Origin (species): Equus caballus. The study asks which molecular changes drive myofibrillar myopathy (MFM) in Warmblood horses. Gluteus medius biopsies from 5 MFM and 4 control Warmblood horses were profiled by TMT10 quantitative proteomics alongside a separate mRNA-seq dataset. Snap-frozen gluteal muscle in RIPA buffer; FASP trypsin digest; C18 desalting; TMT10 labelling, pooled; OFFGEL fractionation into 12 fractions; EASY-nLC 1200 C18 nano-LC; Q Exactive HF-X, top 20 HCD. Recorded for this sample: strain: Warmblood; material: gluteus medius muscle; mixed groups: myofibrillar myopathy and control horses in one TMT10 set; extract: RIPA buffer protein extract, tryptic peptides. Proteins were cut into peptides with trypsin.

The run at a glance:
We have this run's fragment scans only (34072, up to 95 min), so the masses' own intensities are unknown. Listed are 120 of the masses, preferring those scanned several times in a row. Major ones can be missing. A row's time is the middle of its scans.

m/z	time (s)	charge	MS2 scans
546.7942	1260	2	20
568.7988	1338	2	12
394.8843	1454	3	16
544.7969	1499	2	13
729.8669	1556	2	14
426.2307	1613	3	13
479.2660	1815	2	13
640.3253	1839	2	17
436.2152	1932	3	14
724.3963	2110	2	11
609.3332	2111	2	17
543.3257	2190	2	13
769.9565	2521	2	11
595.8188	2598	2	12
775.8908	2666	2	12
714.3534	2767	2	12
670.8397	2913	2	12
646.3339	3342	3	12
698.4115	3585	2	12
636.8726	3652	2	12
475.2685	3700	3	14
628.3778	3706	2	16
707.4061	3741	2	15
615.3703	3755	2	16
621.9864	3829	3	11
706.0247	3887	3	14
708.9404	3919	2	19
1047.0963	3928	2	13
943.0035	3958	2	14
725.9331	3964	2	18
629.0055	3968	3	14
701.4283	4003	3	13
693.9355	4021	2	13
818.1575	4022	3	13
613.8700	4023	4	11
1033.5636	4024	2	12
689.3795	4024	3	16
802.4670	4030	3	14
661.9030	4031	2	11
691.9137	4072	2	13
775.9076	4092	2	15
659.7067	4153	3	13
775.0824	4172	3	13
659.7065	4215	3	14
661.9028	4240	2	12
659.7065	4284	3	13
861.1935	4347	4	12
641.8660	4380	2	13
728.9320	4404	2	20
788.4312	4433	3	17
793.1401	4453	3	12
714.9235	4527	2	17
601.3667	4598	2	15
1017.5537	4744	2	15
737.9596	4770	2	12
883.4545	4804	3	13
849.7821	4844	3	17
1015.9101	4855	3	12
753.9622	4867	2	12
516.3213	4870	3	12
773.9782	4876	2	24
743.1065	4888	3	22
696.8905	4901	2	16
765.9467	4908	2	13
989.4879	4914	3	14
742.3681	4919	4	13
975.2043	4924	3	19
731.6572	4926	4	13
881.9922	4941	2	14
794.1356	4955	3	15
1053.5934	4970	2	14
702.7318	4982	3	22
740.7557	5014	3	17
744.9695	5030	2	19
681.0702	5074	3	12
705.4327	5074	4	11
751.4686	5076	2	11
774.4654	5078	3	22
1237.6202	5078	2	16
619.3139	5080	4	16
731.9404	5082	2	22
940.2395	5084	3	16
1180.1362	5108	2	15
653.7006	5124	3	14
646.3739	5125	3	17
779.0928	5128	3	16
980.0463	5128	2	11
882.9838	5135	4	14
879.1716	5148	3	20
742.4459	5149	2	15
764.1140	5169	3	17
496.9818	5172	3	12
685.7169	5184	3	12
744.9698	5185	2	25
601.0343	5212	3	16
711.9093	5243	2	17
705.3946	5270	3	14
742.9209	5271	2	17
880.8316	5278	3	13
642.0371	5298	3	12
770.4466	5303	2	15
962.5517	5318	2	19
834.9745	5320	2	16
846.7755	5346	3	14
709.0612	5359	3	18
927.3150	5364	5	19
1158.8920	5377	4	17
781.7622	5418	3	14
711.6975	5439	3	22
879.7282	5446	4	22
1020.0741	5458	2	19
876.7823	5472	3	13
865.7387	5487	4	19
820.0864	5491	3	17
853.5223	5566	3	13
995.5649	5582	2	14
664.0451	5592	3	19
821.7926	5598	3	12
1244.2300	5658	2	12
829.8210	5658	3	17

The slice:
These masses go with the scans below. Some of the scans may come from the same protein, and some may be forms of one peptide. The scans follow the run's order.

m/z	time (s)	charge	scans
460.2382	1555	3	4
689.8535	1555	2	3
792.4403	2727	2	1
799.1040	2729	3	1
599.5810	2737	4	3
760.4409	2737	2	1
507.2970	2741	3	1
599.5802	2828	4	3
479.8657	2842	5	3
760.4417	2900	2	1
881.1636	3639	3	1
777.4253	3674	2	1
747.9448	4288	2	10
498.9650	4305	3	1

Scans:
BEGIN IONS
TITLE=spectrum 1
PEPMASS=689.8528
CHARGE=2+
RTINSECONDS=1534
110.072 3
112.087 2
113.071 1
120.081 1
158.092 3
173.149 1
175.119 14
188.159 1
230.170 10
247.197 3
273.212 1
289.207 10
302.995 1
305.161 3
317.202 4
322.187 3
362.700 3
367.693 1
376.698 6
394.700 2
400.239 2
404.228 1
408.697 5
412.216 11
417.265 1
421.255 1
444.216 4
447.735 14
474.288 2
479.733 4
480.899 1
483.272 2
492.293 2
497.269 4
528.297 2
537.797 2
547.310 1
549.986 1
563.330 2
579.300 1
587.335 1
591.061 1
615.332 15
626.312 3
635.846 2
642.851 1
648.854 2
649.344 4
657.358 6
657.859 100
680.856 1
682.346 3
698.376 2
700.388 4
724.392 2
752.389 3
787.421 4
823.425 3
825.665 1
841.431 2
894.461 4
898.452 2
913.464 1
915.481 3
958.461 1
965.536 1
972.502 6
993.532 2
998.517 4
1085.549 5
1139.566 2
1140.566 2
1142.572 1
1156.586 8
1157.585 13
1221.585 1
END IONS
Ranking:
1. (tmt)-SM(ox)QSHAAVFR, near certain, 99%
Peak labels:
  110.072 imm. H
  112.087 imm. R-NH3
  120.081 imm. F
  158.092 y1-NH3
  175.119 y1
  230.170 whole tag
  289.207 a1
  305.161 y2-NH3
  317.202 b1
  322.187 y2
  400.239 b2-CH4SO
  404.228 y3-NH3
  408.697 b5++
  421.255 y3
  444.216 b6++
  479.733 b7++
  492.293 y4
  528.297 b3-CH4SO
  563.330 y5
  615.332 b4-CH4SO
  657.859 precursor-CH4SO++
  680.856 precursor-H2O++
  700.388 y6
  752.389 b5-CH4SO
  787.421 y7
  823.425 b6-CH4SO
  894.461 b7-CH4SO
  898.452 y8-NH3
  915.481 y8
  958.461 b7
  993.532 b8-CH4SO
  998.517 y9-CH4SO

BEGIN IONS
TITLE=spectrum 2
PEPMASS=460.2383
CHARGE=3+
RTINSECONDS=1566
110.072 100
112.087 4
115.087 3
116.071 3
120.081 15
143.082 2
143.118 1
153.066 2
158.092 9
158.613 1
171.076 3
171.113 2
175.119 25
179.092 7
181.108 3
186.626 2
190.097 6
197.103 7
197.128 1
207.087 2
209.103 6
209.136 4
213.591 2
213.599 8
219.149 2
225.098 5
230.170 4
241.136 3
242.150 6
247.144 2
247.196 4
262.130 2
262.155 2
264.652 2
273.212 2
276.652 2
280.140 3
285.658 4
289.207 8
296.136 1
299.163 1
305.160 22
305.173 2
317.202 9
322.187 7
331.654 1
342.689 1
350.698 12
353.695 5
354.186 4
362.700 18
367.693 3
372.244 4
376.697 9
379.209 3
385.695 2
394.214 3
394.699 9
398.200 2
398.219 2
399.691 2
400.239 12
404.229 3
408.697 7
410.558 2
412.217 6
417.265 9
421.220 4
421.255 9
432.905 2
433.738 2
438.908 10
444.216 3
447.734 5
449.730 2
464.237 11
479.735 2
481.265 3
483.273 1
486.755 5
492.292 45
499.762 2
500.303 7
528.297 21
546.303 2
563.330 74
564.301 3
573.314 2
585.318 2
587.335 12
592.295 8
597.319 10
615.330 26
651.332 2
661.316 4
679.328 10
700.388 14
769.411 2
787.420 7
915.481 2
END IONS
Same neutral mass as scan 1, at another charge. Recurring here: scan 1's y1, y2, y3, y4, y5, y6, y7 and y8.
Ranking:
1. (tmt)-SM(ox)QSHAAVFR, near certain, 99%
Peak labels:
  110.072 imm. H
  112.087 imm. R-NH3
  115.087 AA-CO internal
  120.081 imm. F
  143.082 AA internal
  143.118 AV-CO internal
  158.092 y1-NH3
  171.113 AV internal
  175.119 y1
  181.108 HA-CO internal
  197.103 SH-CO internal
  207.087 SH-H2O internal
  209.103 HA internal
  219.149 VF-CO internal
  225.098 SH internal
  230.170 whole tag
  242.150 AAV internal
  247.144 VF internal
  280.140 HAA internal
  289.207 a1
  296.136 SHA internal
  305.160 y2-NH3
  317.202 b1
  322.187 y2
  350.698 y6++
  379.209 HAAV internal
  394.214 y7++
  399.691 b5-H2O++
  400.239 b2-CH4SO
  404.229 y3-NH3
  408.697 b5++
  421.255 y3
  438.908 precursor-CH4SO+++
  444.216 b6++
  449.730 y8-NH3++
  464.237 b2
  479.735 b7++
  492.292 y4
  528.297 b3-CH4SO
  546.303 y5-NH3
  563.330 y5
  564.301 a3
  592.295 b3
  615.330 b4-CH4SO
  651.332 a4
  661.316 b4-H2O
  679.328 b4
  700.388 y6
  769.411 y7-H2O
  787.420 y7
  915.481 y8

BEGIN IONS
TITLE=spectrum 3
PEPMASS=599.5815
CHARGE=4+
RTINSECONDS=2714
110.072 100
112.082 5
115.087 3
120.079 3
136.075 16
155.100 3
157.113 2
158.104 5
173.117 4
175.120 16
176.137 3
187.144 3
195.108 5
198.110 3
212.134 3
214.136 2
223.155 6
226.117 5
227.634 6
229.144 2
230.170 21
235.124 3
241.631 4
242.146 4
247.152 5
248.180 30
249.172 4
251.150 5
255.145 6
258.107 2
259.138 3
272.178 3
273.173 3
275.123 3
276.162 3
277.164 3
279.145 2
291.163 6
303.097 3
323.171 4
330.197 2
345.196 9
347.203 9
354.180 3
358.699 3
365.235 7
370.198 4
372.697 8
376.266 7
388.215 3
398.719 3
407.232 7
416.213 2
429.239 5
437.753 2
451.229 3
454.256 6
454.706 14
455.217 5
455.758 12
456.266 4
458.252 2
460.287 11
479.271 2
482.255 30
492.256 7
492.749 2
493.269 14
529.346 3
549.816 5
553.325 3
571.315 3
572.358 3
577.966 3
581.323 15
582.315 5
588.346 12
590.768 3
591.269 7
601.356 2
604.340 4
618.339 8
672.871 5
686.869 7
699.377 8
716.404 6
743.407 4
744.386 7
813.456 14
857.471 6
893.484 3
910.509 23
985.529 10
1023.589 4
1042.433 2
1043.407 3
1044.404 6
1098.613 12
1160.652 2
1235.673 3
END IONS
Ranking:
1. (tmt)-DHVYLQLHHLPPQQLATR, near certain, 99%
Peak labels:
  110.072 imm. H
  136.075 imm. Y
  175.120 y1
  223.155 LH-CO internal
  226.117 PQ internal
  230.170 whole tag
  241.631 b2++
  251.150 LH internal
  259.138 y2-NH3
  275.123 HH internal
  291.163 b3++
  323.171 PPQ internal
  345.196 b1
  347.203 y3
  354.180 PQQ internal
  372.697 b4++
  398.719 y7-NH3++
  407.232 y7++
  429.239 b5++
  451.229 PPQQ internal
  454.256 a2
  455.758 y8++
  458.252 b9+++
  460.287 y4
  479.271 y16++++
  482.255 b2
  493.269 b6++
  553.325 a3
  571.315 y5-NH3
  581.323 b3
  588.346 y5
  618.339 b8++
  686.869 b9++
  699.377 y6-NH3
  716.404 y6
  743.407 b10++
  744.386 b4
  813.456 y7
  857.471 b5
  893.484 y8-NH3
  910.509 y8
  985.529 b6
  1023.589 y9
  1098.613 b7
  1160.652 y10
  1235.673 b8

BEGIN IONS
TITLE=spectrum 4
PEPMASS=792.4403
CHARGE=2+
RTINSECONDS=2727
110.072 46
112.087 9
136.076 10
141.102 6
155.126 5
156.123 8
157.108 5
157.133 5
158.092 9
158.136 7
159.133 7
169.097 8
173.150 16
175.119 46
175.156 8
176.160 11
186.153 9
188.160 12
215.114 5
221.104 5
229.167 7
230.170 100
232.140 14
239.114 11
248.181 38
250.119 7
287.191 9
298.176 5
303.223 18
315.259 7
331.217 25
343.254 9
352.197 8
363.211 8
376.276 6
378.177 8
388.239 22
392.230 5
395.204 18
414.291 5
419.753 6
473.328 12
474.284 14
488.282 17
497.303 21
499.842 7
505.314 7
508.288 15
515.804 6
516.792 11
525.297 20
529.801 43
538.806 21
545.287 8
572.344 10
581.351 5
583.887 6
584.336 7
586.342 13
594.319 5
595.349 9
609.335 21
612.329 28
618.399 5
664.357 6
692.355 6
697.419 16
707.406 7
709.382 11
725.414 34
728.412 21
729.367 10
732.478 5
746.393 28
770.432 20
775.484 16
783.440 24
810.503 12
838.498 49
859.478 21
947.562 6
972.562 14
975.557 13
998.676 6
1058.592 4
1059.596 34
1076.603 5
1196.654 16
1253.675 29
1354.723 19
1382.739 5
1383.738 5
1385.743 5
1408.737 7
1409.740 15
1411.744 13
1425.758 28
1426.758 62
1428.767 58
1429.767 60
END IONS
Ranking:
1. (tmt)-TGHSLLHTLYGR, near certain, 99%
Peak labels:
  110.072 imm. H
  112.087 imm. R-NH3
  136.076 imm. Y
  157.108 y1-H2O
  158.092 y1-NH3
  175.119 y1
  215.114 y2-NH3
  221.104 HT-H2O internal
  230.170 whole tag
  232.140 y2
  239.114 HT internal
  303.223 a1
  331.217 b1
  352.197 LHT internal
  378.177 y3-NH3
  388.239 b2
  395.204 y3
  419.753 b6++
  488.282 b7++
  497.303 a3
  508.288 y4
  525.297 b3
  529.801 b8-H2O++
  538.806 b8++
  584.336 a4
  586.342 b9-H2O++
  594.319 b4-H2O
  595.349 b9++
  609.335 y5
  612.329 b4
  697.419 a5
  707.406 b5-H2O
  725.414 b5
  729.367 y6-NH3
  746.393 y6
  783.440 precursor-H2O++
  810.503 a6
  838.498 b6
  859.478 y7
  947.562 a7
  972.562 y8
  975.557 b7
  1058.592 b8-H2O
  1059.596 y9
  1076.603 b8
  1196.654 y10
  1253.675 y11

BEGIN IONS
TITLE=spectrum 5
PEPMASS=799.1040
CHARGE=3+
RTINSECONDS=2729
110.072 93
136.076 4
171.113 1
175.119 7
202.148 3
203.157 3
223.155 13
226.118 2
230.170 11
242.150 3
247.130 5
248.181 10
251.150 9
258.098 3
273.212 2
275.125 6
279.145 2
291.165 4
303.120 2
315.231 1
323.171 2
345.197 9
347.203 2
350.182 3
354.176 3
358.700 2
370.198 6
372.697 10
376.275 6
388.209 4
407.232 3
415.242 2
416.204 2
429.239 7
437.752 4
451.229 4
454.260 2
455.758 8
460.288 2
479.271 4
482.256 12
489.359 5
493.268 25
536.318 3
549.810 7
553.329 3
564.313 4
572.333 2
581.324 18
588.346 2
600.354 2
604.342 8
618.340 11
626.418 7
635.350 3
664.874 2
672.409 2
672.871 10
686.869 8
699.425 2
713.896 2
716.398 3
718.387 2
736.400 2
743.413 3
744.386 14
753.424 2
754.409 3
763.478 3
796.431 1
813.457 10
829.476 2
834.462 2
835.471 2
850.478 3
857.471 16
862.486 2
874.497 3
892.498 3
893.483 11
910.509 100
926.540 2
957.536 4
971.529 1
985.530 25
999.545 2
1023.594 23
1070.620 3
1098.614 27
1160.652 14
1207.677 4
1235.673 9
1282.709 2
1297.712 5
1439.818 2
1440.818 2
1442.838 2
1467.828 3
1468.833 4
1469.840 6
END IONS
Same neutral mass as scan 3, at another charge and at about the same time. Shared peaks include scan 3's y5, y6, y7, y7++, y8, y8++, y9 and y10.
Ranking:
1. (tmt)-DHVYLQLHHLPPQQLATR, near certain, 99%
Peak labels:
  110.072 imm. H
  136.076 imm. Y
  175.119 y1
  223.155 LH-CO internal
  226.118 PQ internal
  230.170 whole tag
  242.150 LQ internal
  247.130 HH-CO internal
  251.150 LH internal
  275.125 HH internal
  291.165 b3++
  323.171 PPQ internal
  345.197 b1
  347.203 y3
  354.176 PQQ internal
  372.697 b4++
  388.209 LHH internal
  407.232 y7++
  429.239 b5++
  451.229 PPQQ internal
  454.260 a2
  455.758 y8++
  460.288 y4
  482.256 b2
  493.268 b6++
  549.810 b7++
  553.329 a3
  564.313 PPQQL internal
  581.324 b3
  588.346 y5
  618.340 b8++
  635.350 PPQQLA internal
  686.869 b9++
  716.398 y6
  743.413 b10++
  744.386 b4
  796.431 y7-NH3
  813.457 y7
  829.476 a5
  857.471 b5
  892.498 y8-H2O
  893.483 y8-NH3
  910.509 y8
  957.536 y16++
  985.530 b6
  1023.594 y9
  1070.620 a7
  1098.614 b7
  1160.652 y10
  1207.677 a8
  1235.673 b8
  1297.712 y11

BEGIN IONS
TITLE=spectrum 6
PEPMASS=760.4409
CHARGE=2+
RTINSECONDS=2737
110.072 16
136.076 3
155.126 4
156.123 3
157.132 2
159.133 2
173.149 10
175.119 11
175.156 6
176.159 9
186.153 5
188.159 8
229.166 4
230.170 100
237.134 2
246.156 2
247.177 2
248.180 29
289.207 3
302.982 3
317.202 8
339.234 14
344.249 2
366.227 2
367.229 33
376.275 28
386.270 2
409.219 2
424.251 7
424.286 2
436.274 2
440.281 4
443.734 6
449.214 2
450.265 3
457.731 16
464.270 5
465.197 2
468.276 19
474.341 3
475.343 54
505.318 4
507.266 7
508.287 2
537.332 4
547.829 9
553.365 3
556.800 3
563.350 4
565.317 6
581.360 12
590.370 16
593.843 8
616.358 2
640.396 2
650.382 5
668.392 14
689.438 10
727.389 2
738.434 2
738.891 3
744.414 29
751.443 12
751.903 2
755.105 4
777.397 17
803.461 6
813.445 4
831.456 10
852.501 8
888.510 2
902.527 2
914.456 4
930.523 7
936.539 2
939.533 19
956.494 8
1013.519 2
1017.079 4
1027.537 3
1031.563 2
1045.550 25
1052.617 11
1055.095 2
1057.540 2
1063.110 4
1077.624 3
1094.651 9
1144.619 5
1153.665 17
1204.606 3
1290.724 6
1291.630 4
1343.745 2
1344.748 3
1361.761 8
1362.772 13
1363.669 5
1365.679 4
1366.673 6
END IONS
Ranking:
1. (tmt)-HTLSYVDVK(tmt), near certain, 99%
Peak labels:
  110.072 imm. H
  136.076 imm. Y
  230.170 whole tag
  339.234 a1
  367.229 b1
  376.275 y1
  440.281 a2
  450.265 b2-H2O
  465.197 SYVD internal
  468.276 b2
  475.343 y2
  553.365 a3
  563.350 b3-H2O
  581.360 b3
  590.370 y3
  640.396 a4
  650.382 b4-H2O
  668.392 b4
  689.438 y4
  751.443 precursor-H2O++
  803.461 a5
  813.445 b5-H2O
  831.456 b5
  852.501 y5
  902.527 a6
  930.523 b6
  939.533 y6
  1027.537 b7-H2O
  1045.550 b7
  1052.617 y7
  1144.619 b8
  1153.665 y8

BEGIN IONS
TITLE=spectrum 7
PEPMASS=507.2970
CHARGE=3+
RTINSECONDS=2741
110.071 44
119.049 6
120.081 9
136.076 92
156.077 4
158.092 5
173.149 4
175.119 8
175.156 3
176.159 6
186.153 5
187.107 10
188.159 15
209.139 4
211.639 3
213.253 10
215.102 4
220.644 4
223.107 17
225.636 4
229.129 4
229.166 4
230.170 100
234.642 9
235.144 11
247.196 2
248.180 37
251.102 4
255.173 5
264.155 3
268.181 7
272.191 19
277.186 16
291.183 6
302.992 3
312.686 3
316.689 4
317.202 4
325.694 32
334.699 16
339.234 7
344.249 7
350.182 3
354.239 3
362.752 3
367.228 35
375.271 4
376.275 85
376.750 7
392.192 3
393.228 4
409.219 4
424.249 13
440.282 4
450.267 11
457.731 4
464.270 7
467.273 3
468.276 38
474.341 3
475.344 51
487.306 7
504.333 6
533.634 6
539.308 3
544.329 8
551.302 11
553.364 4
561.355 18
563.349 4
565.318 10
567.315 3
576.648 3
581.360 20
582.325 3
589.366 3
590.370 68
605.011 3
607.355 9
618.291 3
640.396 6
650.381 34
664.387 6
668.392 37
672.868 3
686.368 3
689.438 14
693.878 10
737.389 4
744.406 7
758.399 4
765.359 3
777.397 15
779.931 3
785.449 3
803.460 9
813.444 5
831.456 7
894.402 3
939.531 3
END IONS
Same neutral mass as scan 6, in a different charge state and at about the same time. Shared peaks include scan 6's b3, b4, b5, y1, y2, y3, y4 and y6.
Ranking:
1. (tmt)-HTLSYVDVK(tmt), near certain, 99%
Peak labels:
  110.071 imm. H
  136.076 imm. Y
  187.107 VD-CO internal
  215.102 VD internal
  223.107 SY-CO internal
  225.636 b2-H2O++
  230.170 whole tag
  234.642 b2++
  251.102 SY internal
  291.183 b3++
  325.694 b4-H2O++
  334.699 b4++
  339.234 a1
  367.228 b1
  376.275 y1
  440.282 a2
  450.267 b2-H2O
  468.276 b2
  475.344 y2
  553.364 a3
  563.349 b3-H2O
  581.360 b3
  590.370 y3
  640.396 a4
  650.381 b4-H2O
  668.392 b4
  689.438 y4
  803.460 a5
  813.444 b5-H2O
  831.456 b5
  939.531 y6

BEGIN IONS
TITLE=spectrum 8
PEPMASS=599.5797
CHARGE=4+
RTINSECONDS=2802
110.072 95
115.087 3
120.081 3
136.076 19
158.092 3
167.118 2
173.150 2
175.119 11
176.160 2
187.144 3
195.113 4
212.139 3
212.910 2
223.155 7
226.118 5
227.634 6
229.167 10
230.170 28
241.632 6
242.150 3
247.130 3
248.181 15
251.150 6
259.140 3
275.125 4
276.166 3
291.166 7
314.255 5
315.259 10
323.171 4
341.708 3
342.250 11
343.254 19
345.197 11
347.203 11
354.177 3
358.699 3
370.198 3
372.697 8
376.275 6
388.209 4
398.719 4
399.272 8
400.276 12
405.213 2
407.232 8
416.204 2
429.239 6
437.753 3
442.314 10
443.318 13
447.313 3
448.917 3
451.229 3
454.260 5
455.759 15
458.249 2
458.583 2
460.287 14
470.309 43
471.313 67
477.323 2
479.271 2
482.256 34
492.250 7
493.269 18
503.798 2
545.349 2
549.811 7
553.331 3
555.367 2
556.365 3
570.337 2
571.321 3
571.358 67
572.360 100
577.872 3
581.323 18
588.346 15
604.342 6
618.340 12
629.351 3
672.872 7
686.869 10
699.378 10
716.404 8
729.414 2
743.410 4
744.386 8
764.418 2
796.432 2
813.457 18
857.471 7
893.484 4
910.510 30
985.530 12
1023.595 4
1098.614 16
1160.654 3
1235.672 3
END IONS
The same neutral mass as scan 5, in a different charge state. Recurring here: that scan's y5, y6, y7, y7++, y8, y8++, y9 and y10.
Ranking:
1. (tmt)-DHVYLQLHHLPPQQLATR, near certain, 99%
Peak labels:
  110.072 imm. H
  136.076 imm. Y
  158.092 y1-NH3
  167.118 PP-CO internal
  175.119 y1
  195.113 PP internal
  223.155 LH-CO internal
  226.118 PQ internal
  230.170 whole tag
  241.632 b2++
  242.150 LQ internal
  247.130 HH-CO internal
  251.150 LH internal
  259.140 y2-NH3
  275.125 HH internal
  276.166 y2
  291.166 b3++
  323.171 PPQ internal
  345.197 b1
  347.203 y3
  354.177 PQQ internal
  372.697 b4++
  388.209 LHH internal
  398.719 y7-NH3++
  405.213 YLQ internal
  407.232 y7++
  429.239 b5++
  451.229 PPQQ internal
  454.260 a2
  455.759 y8++
  458.249 b9+++
  458.583 b9+++ 13C
  460.287 y4
  479.271 y16++++
  482.256 b2
  493.269 b6++
  549.811 b7++
  553.331 a3
  570.337 y5-H2O
  571.321 y5-NH3
  581.323 b3
  588.346 y5
  618.340 b8++
  686.869 b9++
  699.378 y6-NH3
  716.404 y6
  743.410 b10++
  744.386 b4
  796.432 y7-NH3
  813.457 y7
  857.471 b5
  893.484 y8-NH3
  910.510 y8
  985.530 b6
  1023.595 y9
  1098.614 b7
  1160.654 y10
  1235.672 b8

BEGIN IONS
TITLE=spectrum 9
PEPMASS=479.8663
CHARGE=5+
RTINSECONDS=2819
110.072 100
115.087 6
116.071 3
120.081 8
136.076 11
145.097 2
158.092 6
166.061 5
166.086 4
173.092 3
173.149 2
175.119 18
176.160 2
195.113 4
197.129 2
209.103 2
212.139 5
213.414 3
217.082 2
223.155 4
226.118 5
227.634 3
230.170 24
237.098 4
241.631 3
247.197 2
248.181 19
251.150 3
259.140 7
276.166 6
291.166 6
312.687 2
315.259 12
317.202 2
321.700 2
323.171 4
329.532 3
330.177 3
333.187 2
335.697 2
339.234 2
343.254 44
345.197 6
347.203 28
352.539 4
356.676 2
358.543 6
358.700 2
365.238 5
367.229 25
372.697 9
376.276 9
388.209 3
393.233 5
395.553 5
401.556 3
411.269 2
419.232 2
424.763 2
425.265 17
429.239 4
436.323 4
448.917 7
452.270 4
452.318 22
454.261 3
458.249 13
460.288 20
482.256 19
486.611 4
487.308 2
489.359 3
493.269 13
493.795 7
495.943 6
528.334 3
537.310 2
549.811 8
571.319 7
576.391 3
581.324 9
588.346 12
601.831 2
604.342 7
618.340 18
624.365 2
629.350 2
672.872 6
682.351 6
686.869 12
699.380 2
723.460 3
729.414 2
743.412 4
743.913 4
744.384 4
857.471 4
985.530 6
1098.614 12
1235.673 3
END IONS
The same neutral mass as scan 3, in a different charge state, but 2 min later. Recurring here: that scan's b8++, b9++, b9+++, b10++, y1, y3, y4 and y5.
Ranking:
1. (tmt)-DHVYLQLHHLPPQQLATR, near certain, 99%
Peak labels:
  110.072 imm. H
  136.076 imm. Y
  145.097 AT-CO internal
  158.092 y1-NH3
  173.092 AT internal
  175.119 y1
  195.113 PP internal
  223.155 LH-CO internal
  226.118 PQ internal
  230.170 whole tag
  241.631 b2++
  251.150 LH internal
  259.140 y2-NH3
  276.166 y2
  291.166 b3++
  317.202 a1
  323.171 PPQ internal
  330.177 y3-NH3
  345.197 b1
  347.203 y3
  372.697 b4++
  388.209 LHH internal
  429.239 b5++
  454.261 a2
  458.249 b9+++
  460.288 y4
  482.256 b2
  493.269 b6++
  495.943 b10+++
  549.811 b7++
  571.319 y5-NH3
  581.324 b3
  588.346 y5
  618.340 b8++
  686.869 b9++
  699.380 y6-NH3
  743.412 b10++
  743.913 b10++ 13C
  744.384 b4
  857.471 b5
  985.530 b6
  1098.614 b7
  1235.673 b8

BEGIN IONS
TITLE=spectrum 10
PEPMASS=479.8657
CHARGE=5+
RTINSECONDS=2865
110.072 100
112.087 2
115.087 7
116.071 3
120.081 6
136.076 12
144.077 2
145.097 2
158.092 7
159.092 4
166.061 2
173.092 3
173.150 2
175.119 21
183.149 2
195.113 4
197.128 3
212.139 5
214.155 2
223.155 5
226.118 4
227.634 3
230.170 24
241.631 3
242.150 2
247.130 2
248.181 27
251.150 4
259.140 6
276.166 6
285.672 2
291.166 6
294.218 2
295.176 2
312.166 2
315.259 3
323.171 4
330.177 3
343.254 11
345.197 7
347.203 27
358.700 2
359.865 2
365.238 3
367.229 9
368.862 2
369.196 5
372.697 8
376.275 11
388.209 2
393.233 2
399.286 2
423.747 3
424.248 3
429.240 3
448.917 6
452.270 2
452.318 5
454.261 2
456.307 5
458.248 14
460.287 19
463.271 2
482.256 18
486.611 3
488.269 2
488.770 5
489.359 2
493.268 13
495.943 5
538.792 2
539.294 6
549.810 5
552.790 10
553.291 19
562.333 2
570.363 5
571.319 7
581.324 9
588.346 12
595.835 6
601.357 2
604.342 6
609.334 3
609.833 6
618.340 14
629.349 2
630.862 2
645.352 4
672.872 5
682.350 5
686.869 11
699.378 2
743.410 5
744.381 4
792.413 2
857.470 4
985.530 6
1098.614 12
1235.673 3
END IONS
Same neutral mass as scan 5, at another charge, but 2 min later. The peaks in common include that scan's b8, b8++, b9++, b10++, y1, y3, y4 and y5.
Ranking:
1. (tmt)-DHVYLQLHHLPPQQLATR, near certain, 99%
Peak labels:
  110.072 imm. H
  112.087 imm. R-NH3
  136.076 imm. Y
  145.097 AT-CO internal
  158.092 y1-NH3
  173.092 AT internal
  175.119 y1
  195.113 PP internal
  214.155 LQ-CO internal
  223.155 LH-CO internal
  226.118 PQ internal
  230.170 whole tag
  241.631 b2++
  242.150 LQ internal
  251.150 LH internal
  259.140 y2-NH3
  276.166 y2
  285.672 y5-H2O++
  291.166 b3++
  323.171 PPQ internal
  330.177 y3-NH3
  345.197 b1
  347.203 y3
  372.697 b4++
  388.209 LHH internal
  429.240 b5++
  454.261 a2
  458.248 b9+++
  460.287 y4
  482.256 b2
  493.268 b6++
  495.943 b10+++
  549.810 b7++
  571.319 y5-NH3
  581.324 b3
  588.346 y5
  609.334 b8-H2O++
  618.340 b8++
  686.869 b9++
  699.378 y6-NH3
  743.410 b10++
  744.381 b4
  857.470 b5
  985.530 b6
  1098.614 b7
  1235.673 b8

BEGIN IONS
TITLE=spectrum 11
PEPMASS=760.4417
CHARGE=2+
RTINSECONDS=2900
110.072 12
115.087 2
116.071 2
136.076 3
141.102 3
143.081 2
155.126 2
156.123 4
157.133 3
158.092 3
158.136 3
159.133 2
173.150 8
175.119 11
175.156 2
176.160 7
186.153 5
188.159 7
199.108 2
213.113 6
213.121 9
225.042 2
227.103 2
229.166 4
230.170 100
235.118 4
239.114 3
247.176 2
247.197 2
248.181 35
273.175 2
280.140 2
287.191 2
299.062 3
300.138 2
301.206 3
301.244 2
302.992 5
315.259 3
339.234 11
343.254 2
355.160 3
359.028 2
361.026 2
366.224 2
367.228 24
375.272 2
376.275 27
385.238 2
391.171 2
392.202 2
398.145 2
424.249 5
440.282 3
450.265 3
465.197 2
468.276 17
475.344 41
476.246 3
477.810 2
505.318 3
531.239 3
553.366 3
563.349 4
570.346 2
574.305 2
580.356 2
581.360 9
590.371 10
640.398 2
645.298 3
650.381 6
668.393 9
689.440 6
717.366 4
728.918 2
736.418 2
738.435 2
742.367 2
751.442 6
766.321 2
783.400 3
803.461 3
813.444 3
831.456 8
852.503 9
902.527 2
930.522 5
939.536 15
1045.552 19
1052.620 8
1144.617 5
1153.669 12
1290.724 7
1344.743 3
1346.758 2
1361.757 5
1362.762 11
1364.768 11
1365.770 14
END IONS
The same neutral mass as scan 7, at another charge, but 3 min later. The peaks in common include scan 7's b3, b4, b5, y1, y2, y3, y4 and y6.
Ranking:
1. (tmt)-HTLSYVDVK(tmt), near certain, 99%
Peak labels:
  110.072 imm. H
  136.076 imm. Y
  230.170 whole tag
  339.234 a1
  367.228 b1
  376.275 y1
  440.282 a2
  450.265 b2-H2O
  465.197 SYVD internal
  468.276 b2
  475.344 y2
  553.366 a3
  563.349 b3-H2O
  581.360 b3
  590.371 y3
  640.398 a4
  650.381 b4-H2O
  668.393 b4
  689.440 y4
  751.442 precursor-H2O++
  803.461 a5
  813.444 b5-H2O
  831.456 b5
  852.503 y5
  902.527 a6
  930.522 b6
  939.536 y6
  1045.552 b7
  1052.620 y7
  1144.617 b8
  1153.669 y8

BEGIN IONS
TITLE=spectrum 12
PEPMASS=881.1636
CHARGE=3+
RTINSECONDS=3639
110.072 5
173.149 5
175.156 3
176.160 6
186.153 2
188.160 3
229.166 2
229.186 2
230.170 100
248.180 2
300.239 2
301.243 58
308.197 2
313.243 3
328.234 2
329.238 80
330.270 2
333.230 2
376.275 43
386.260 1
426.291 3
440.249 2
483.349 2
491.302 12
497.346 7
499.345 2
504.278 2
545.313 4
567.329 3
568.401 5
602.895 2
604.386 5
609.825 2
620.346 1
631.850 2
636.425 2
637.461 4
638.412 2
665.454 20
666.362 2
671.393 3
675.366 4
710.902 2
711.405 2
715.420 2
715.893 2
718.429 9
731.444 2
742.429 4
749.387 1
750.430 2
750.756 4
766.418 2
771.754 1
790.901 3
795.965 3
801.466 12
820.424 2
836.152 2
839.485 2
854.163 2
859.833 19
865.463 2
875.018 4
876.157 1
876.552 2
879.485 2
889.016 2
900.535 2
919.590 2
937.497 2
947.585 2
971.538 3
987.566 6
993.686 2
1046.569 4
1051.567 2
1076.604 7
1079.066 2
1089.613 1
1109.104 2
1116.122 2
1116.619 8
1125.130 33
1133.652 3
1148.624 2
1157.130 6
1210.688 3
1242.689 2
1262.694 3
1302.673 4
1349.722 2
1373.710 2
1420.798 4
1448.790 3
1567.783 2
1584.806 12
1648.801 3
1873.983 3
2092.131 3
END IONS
Ranking:
1. (tmt)-VPPIK(tmt)PNAGEESVM(ox)NLDK(tmt), near certain, 99%
Peak labels:
  230.170 whole tag
  301.243 a1
  308.197 PPI internal
  329.238 b1
  376.275 y1
  426.291 b2
  491.302 y2
  497.346 b5++
  568.401 PIK(tmt) internal
  602.895 b7++
  604.386 y3
  636.425 b4
  638.412 b8++
  665.454 PPIK(tmt) internal
  718.429 y4
  731.444 b10++
  771.754 y17+++
  795.965 b11++
  801.466 y5-CH4SO
  839.485 b12++
  859.833 precursor-CH4SO+++
  865.463 y5
  876.552 PPIK(tmt)PN internal
  889.016 b13++
  900.535 y6-CH4SO
  987.566 y7-CH4SO
  993.686 b5
  1051.567 y7
  1125.130 y17-CH4SO++
  1148.624 y17-NH3++
  1157.130 y17++
  1302.673 y10-CH4SO
  1373.710 y11-CH4SO
  1584.806 y13-CH4SO
  1648.801 y13
Likely co-fragmented peptide: (tmt)-ALQEAHQQTLDDLQAEEDK(tmt) (3+, m/z 880.79): y3 620.346, b4 671.393, b5 742.429, y4 749.387, y5 820.424, b6 879.485

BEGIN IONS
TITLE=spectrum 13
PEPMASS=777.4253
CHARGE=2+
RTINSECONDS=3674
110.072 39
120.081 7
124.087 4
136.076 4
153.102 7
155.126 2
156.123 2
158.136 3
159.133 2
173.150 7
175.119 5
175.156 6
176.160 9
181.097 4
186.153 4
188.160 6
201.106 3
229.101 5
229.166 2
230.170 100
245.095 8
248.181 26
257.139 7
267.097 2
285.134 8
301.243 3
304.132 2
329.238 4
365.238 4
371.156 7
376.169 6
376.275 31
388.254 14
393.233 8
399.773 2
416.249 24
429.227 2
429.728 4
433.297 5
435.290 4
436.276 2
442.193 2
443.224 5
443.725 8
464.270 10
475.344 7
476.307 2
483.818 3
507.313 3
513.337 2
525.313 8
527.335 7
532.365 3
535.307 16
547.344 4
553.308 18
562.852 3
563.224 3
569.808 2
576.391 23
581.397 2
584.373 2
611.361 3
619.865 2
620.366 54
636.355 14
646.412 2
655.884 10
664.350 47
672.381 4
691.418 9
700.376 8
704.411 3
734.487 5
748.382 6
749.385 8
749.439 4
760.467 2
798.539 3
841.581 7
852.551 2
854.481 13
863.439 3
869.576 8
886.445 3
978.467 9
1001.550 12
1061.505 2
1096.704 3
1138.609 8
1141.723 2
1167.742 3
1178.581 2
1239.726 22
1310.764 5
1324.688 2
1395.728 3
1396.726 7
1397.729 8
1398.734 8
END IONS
Ranking:
1. (tmt)-WHFYDTVK(tmt), near certain, 99%
Peak labels:
  110.072 imm. H
  120.081 imm. F
  136.076 imm. Y
  230.170 whole tag
  376.275 y1
  388.254 a1
  416.249 b1
  475.344 y2
  525.313 a2
  553.308 b2
  563.224 HFYD internal
  569.808 y7++
  576.391 y3
  672.381 a3
  691.418 y4
  700.376 b3
  854.481 y5
  863.439 b4
  978.467 b5
  1001.550 y6
  1061.505 b6-H2O
  1138.609 y7
  1178.581 b7

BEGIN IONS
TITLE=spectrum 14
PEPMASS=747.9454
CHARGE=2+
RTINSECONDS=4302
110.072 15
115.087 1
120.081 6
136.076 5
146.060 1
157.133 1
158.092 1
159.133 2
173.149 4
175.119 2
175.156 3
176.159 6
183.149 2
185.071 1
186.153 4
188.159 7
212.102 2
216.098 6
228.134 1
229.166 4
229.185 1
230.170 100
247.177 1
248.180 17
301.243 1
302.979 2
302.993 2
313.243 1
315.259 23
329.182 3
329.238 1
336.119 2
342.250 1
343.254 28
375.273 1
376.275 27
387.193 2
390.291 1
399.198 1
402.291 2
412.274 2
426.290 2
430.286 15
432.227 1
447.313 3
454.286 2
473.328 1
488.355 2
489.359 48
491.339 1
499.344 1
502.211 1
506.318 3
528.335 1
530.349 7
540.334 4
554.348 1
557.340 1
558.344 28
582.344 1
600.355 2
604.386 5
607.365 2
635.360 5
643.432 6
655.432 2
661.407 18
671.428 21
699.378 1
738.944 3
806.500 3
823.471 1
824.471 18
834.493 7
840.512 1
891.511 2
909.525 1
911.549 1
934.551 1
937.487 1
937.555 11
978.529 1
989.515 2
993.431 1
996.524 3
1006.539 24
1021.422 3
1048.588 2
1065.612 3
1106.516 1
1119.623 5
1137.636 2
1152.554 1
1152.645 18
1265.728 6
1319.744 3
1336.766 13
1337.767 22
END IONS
Ranking:
1. (tmt)-ISQLYGDLK(tmt), near certain, 99%
Peak labels:
  136.076 imm. Y
  216.098 SQ internal
  230.170 whole tag
  315.259 a1
  329.182 SQL internal
  336.119 YGD internal
  343.254 b1
  376.275 y1
  402.291 a2
  412.274 b2-H2O
  430.286 b2
  489.359 y2
  530.349 a3
  540.334 b3-H2O
  558.344 b3
  604.386 y3
  643.432 a4
  661.407 y4
  671.428 b4
  738.944 precursor-H2O++
  806.500 a5
  824.471 y5
  834.493 b5
  891.511 b6
  937.555 y6
  989.515 b7-NH3
  1006.539 b7
  1048.588 y7-NH3
  1065.612 y7
  1119.623 b8
  1152.645 y8

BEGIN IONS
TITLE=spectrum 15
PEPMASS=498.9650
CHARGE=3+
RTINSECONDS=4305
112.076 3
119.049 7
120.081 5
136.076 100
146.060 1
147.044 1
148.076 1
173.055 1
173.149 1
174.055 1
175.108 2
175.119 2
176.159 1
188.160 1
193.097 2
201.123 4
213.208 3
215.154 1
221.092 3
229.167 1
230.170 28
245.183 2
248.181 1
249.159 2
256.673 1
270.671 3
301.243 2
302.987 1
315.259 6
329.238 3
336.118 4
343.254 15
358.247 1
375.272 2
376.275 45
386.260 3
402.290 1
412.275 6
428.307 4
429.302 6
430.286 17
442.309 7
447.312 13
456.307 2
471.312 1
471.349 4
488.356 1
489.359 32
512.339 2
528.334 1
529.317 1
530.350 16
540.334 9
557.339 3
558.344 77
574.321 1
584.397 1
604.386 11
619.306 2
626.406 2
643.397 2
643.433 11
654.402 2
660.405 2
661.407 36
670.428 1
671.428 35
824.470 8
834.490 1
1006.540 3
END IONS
Same neutral mass as scan 14, in a different charge state and at about the same time. Recurring here: scan 14's b4, b5, b7, y1, y2, y3, y4 and y5.
Ranking:
1. (tmt)-ISQLYGDLK(tmt), near certain, 99%
Peak labels:
  136.076 imm. Y
  173.055 GD internal
  193.097 YG-CO internal
  221.092 YG internal
  230.170 whole tag
  245.183 y2++
  315.259 a1
  336.118 YGD internal
  343.254 b1
  376.275 y1
  402.290 a2
  412.275 b2-H2O
  430.286 b2
  471.349 y2-H2O
  489.359 y2
  530.350 a3
  540.334 b3-H2O
  558.344 b3
  604.386 y3
  643.397 y4-H2O
  643.433 a4
  654.402 b4-NH3
  661.407 y4
  671.428 b4
  824.470 y5
  834.490 b5
  1006.540 b7

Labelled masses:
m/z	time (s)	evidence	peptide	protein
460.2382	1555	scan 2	(tmt)-SM(ox)QSHAAVFR	SDHA
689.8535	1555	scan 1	(tmt)-SM(ox)QSHAAVFR	SDHA
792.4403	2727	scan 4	(tmt)-TGHSLLHTLYGR	SDHA
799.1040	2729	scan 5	(tmt)-DHVYLQLHHLPPQQLATR	SDHA
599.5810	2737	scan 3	(tmt)-DHVYLQLHHLPPQQLATR	SDHA
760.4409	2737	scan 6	(tmt)-HTLSYVDVK(tmt)	SDHA
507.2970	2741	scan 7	(tmt)-HTLSYVDVK(tmt)	SDHA
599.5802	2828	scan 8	(tmt)-DHVYLQLHHLPPQQLATR	SDHA
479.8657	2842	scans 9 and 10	(tmt)-DHVYLQLHHLPPQQLATR	SDHA
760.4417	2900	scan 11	(tmt)-HTLSYVDVK(tmt)	SDHA
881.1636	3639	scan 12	(tmt)-VPPIK(tmt)PNAGEESVM(ox)NLDK(tmt)	SDHA
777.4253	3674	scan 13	(tmt)-WHFYDTVK(tmt)	SDHA
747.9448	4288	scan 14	(tmt)-ISQLYGDLK(tmt)	SDHA
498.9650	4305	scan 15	(tmt)-ISQLYGDLK(tmt)	SDHA

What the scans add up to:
- Scans 1, 2, 3, 4, 5, 6, 7, 8, 9, 10, 11, 12, 13, 14 and 15: 7 peptides of Succinate dehydrogenase [ubiquinone] flavoprotein subunit, mitochondrial (SDHA, A0A3Q2LMT8). These scans cover residues 138-145, 213-224, 379-396, 498-515, 535-544, 556-564 and 642-650 of its 681 residues.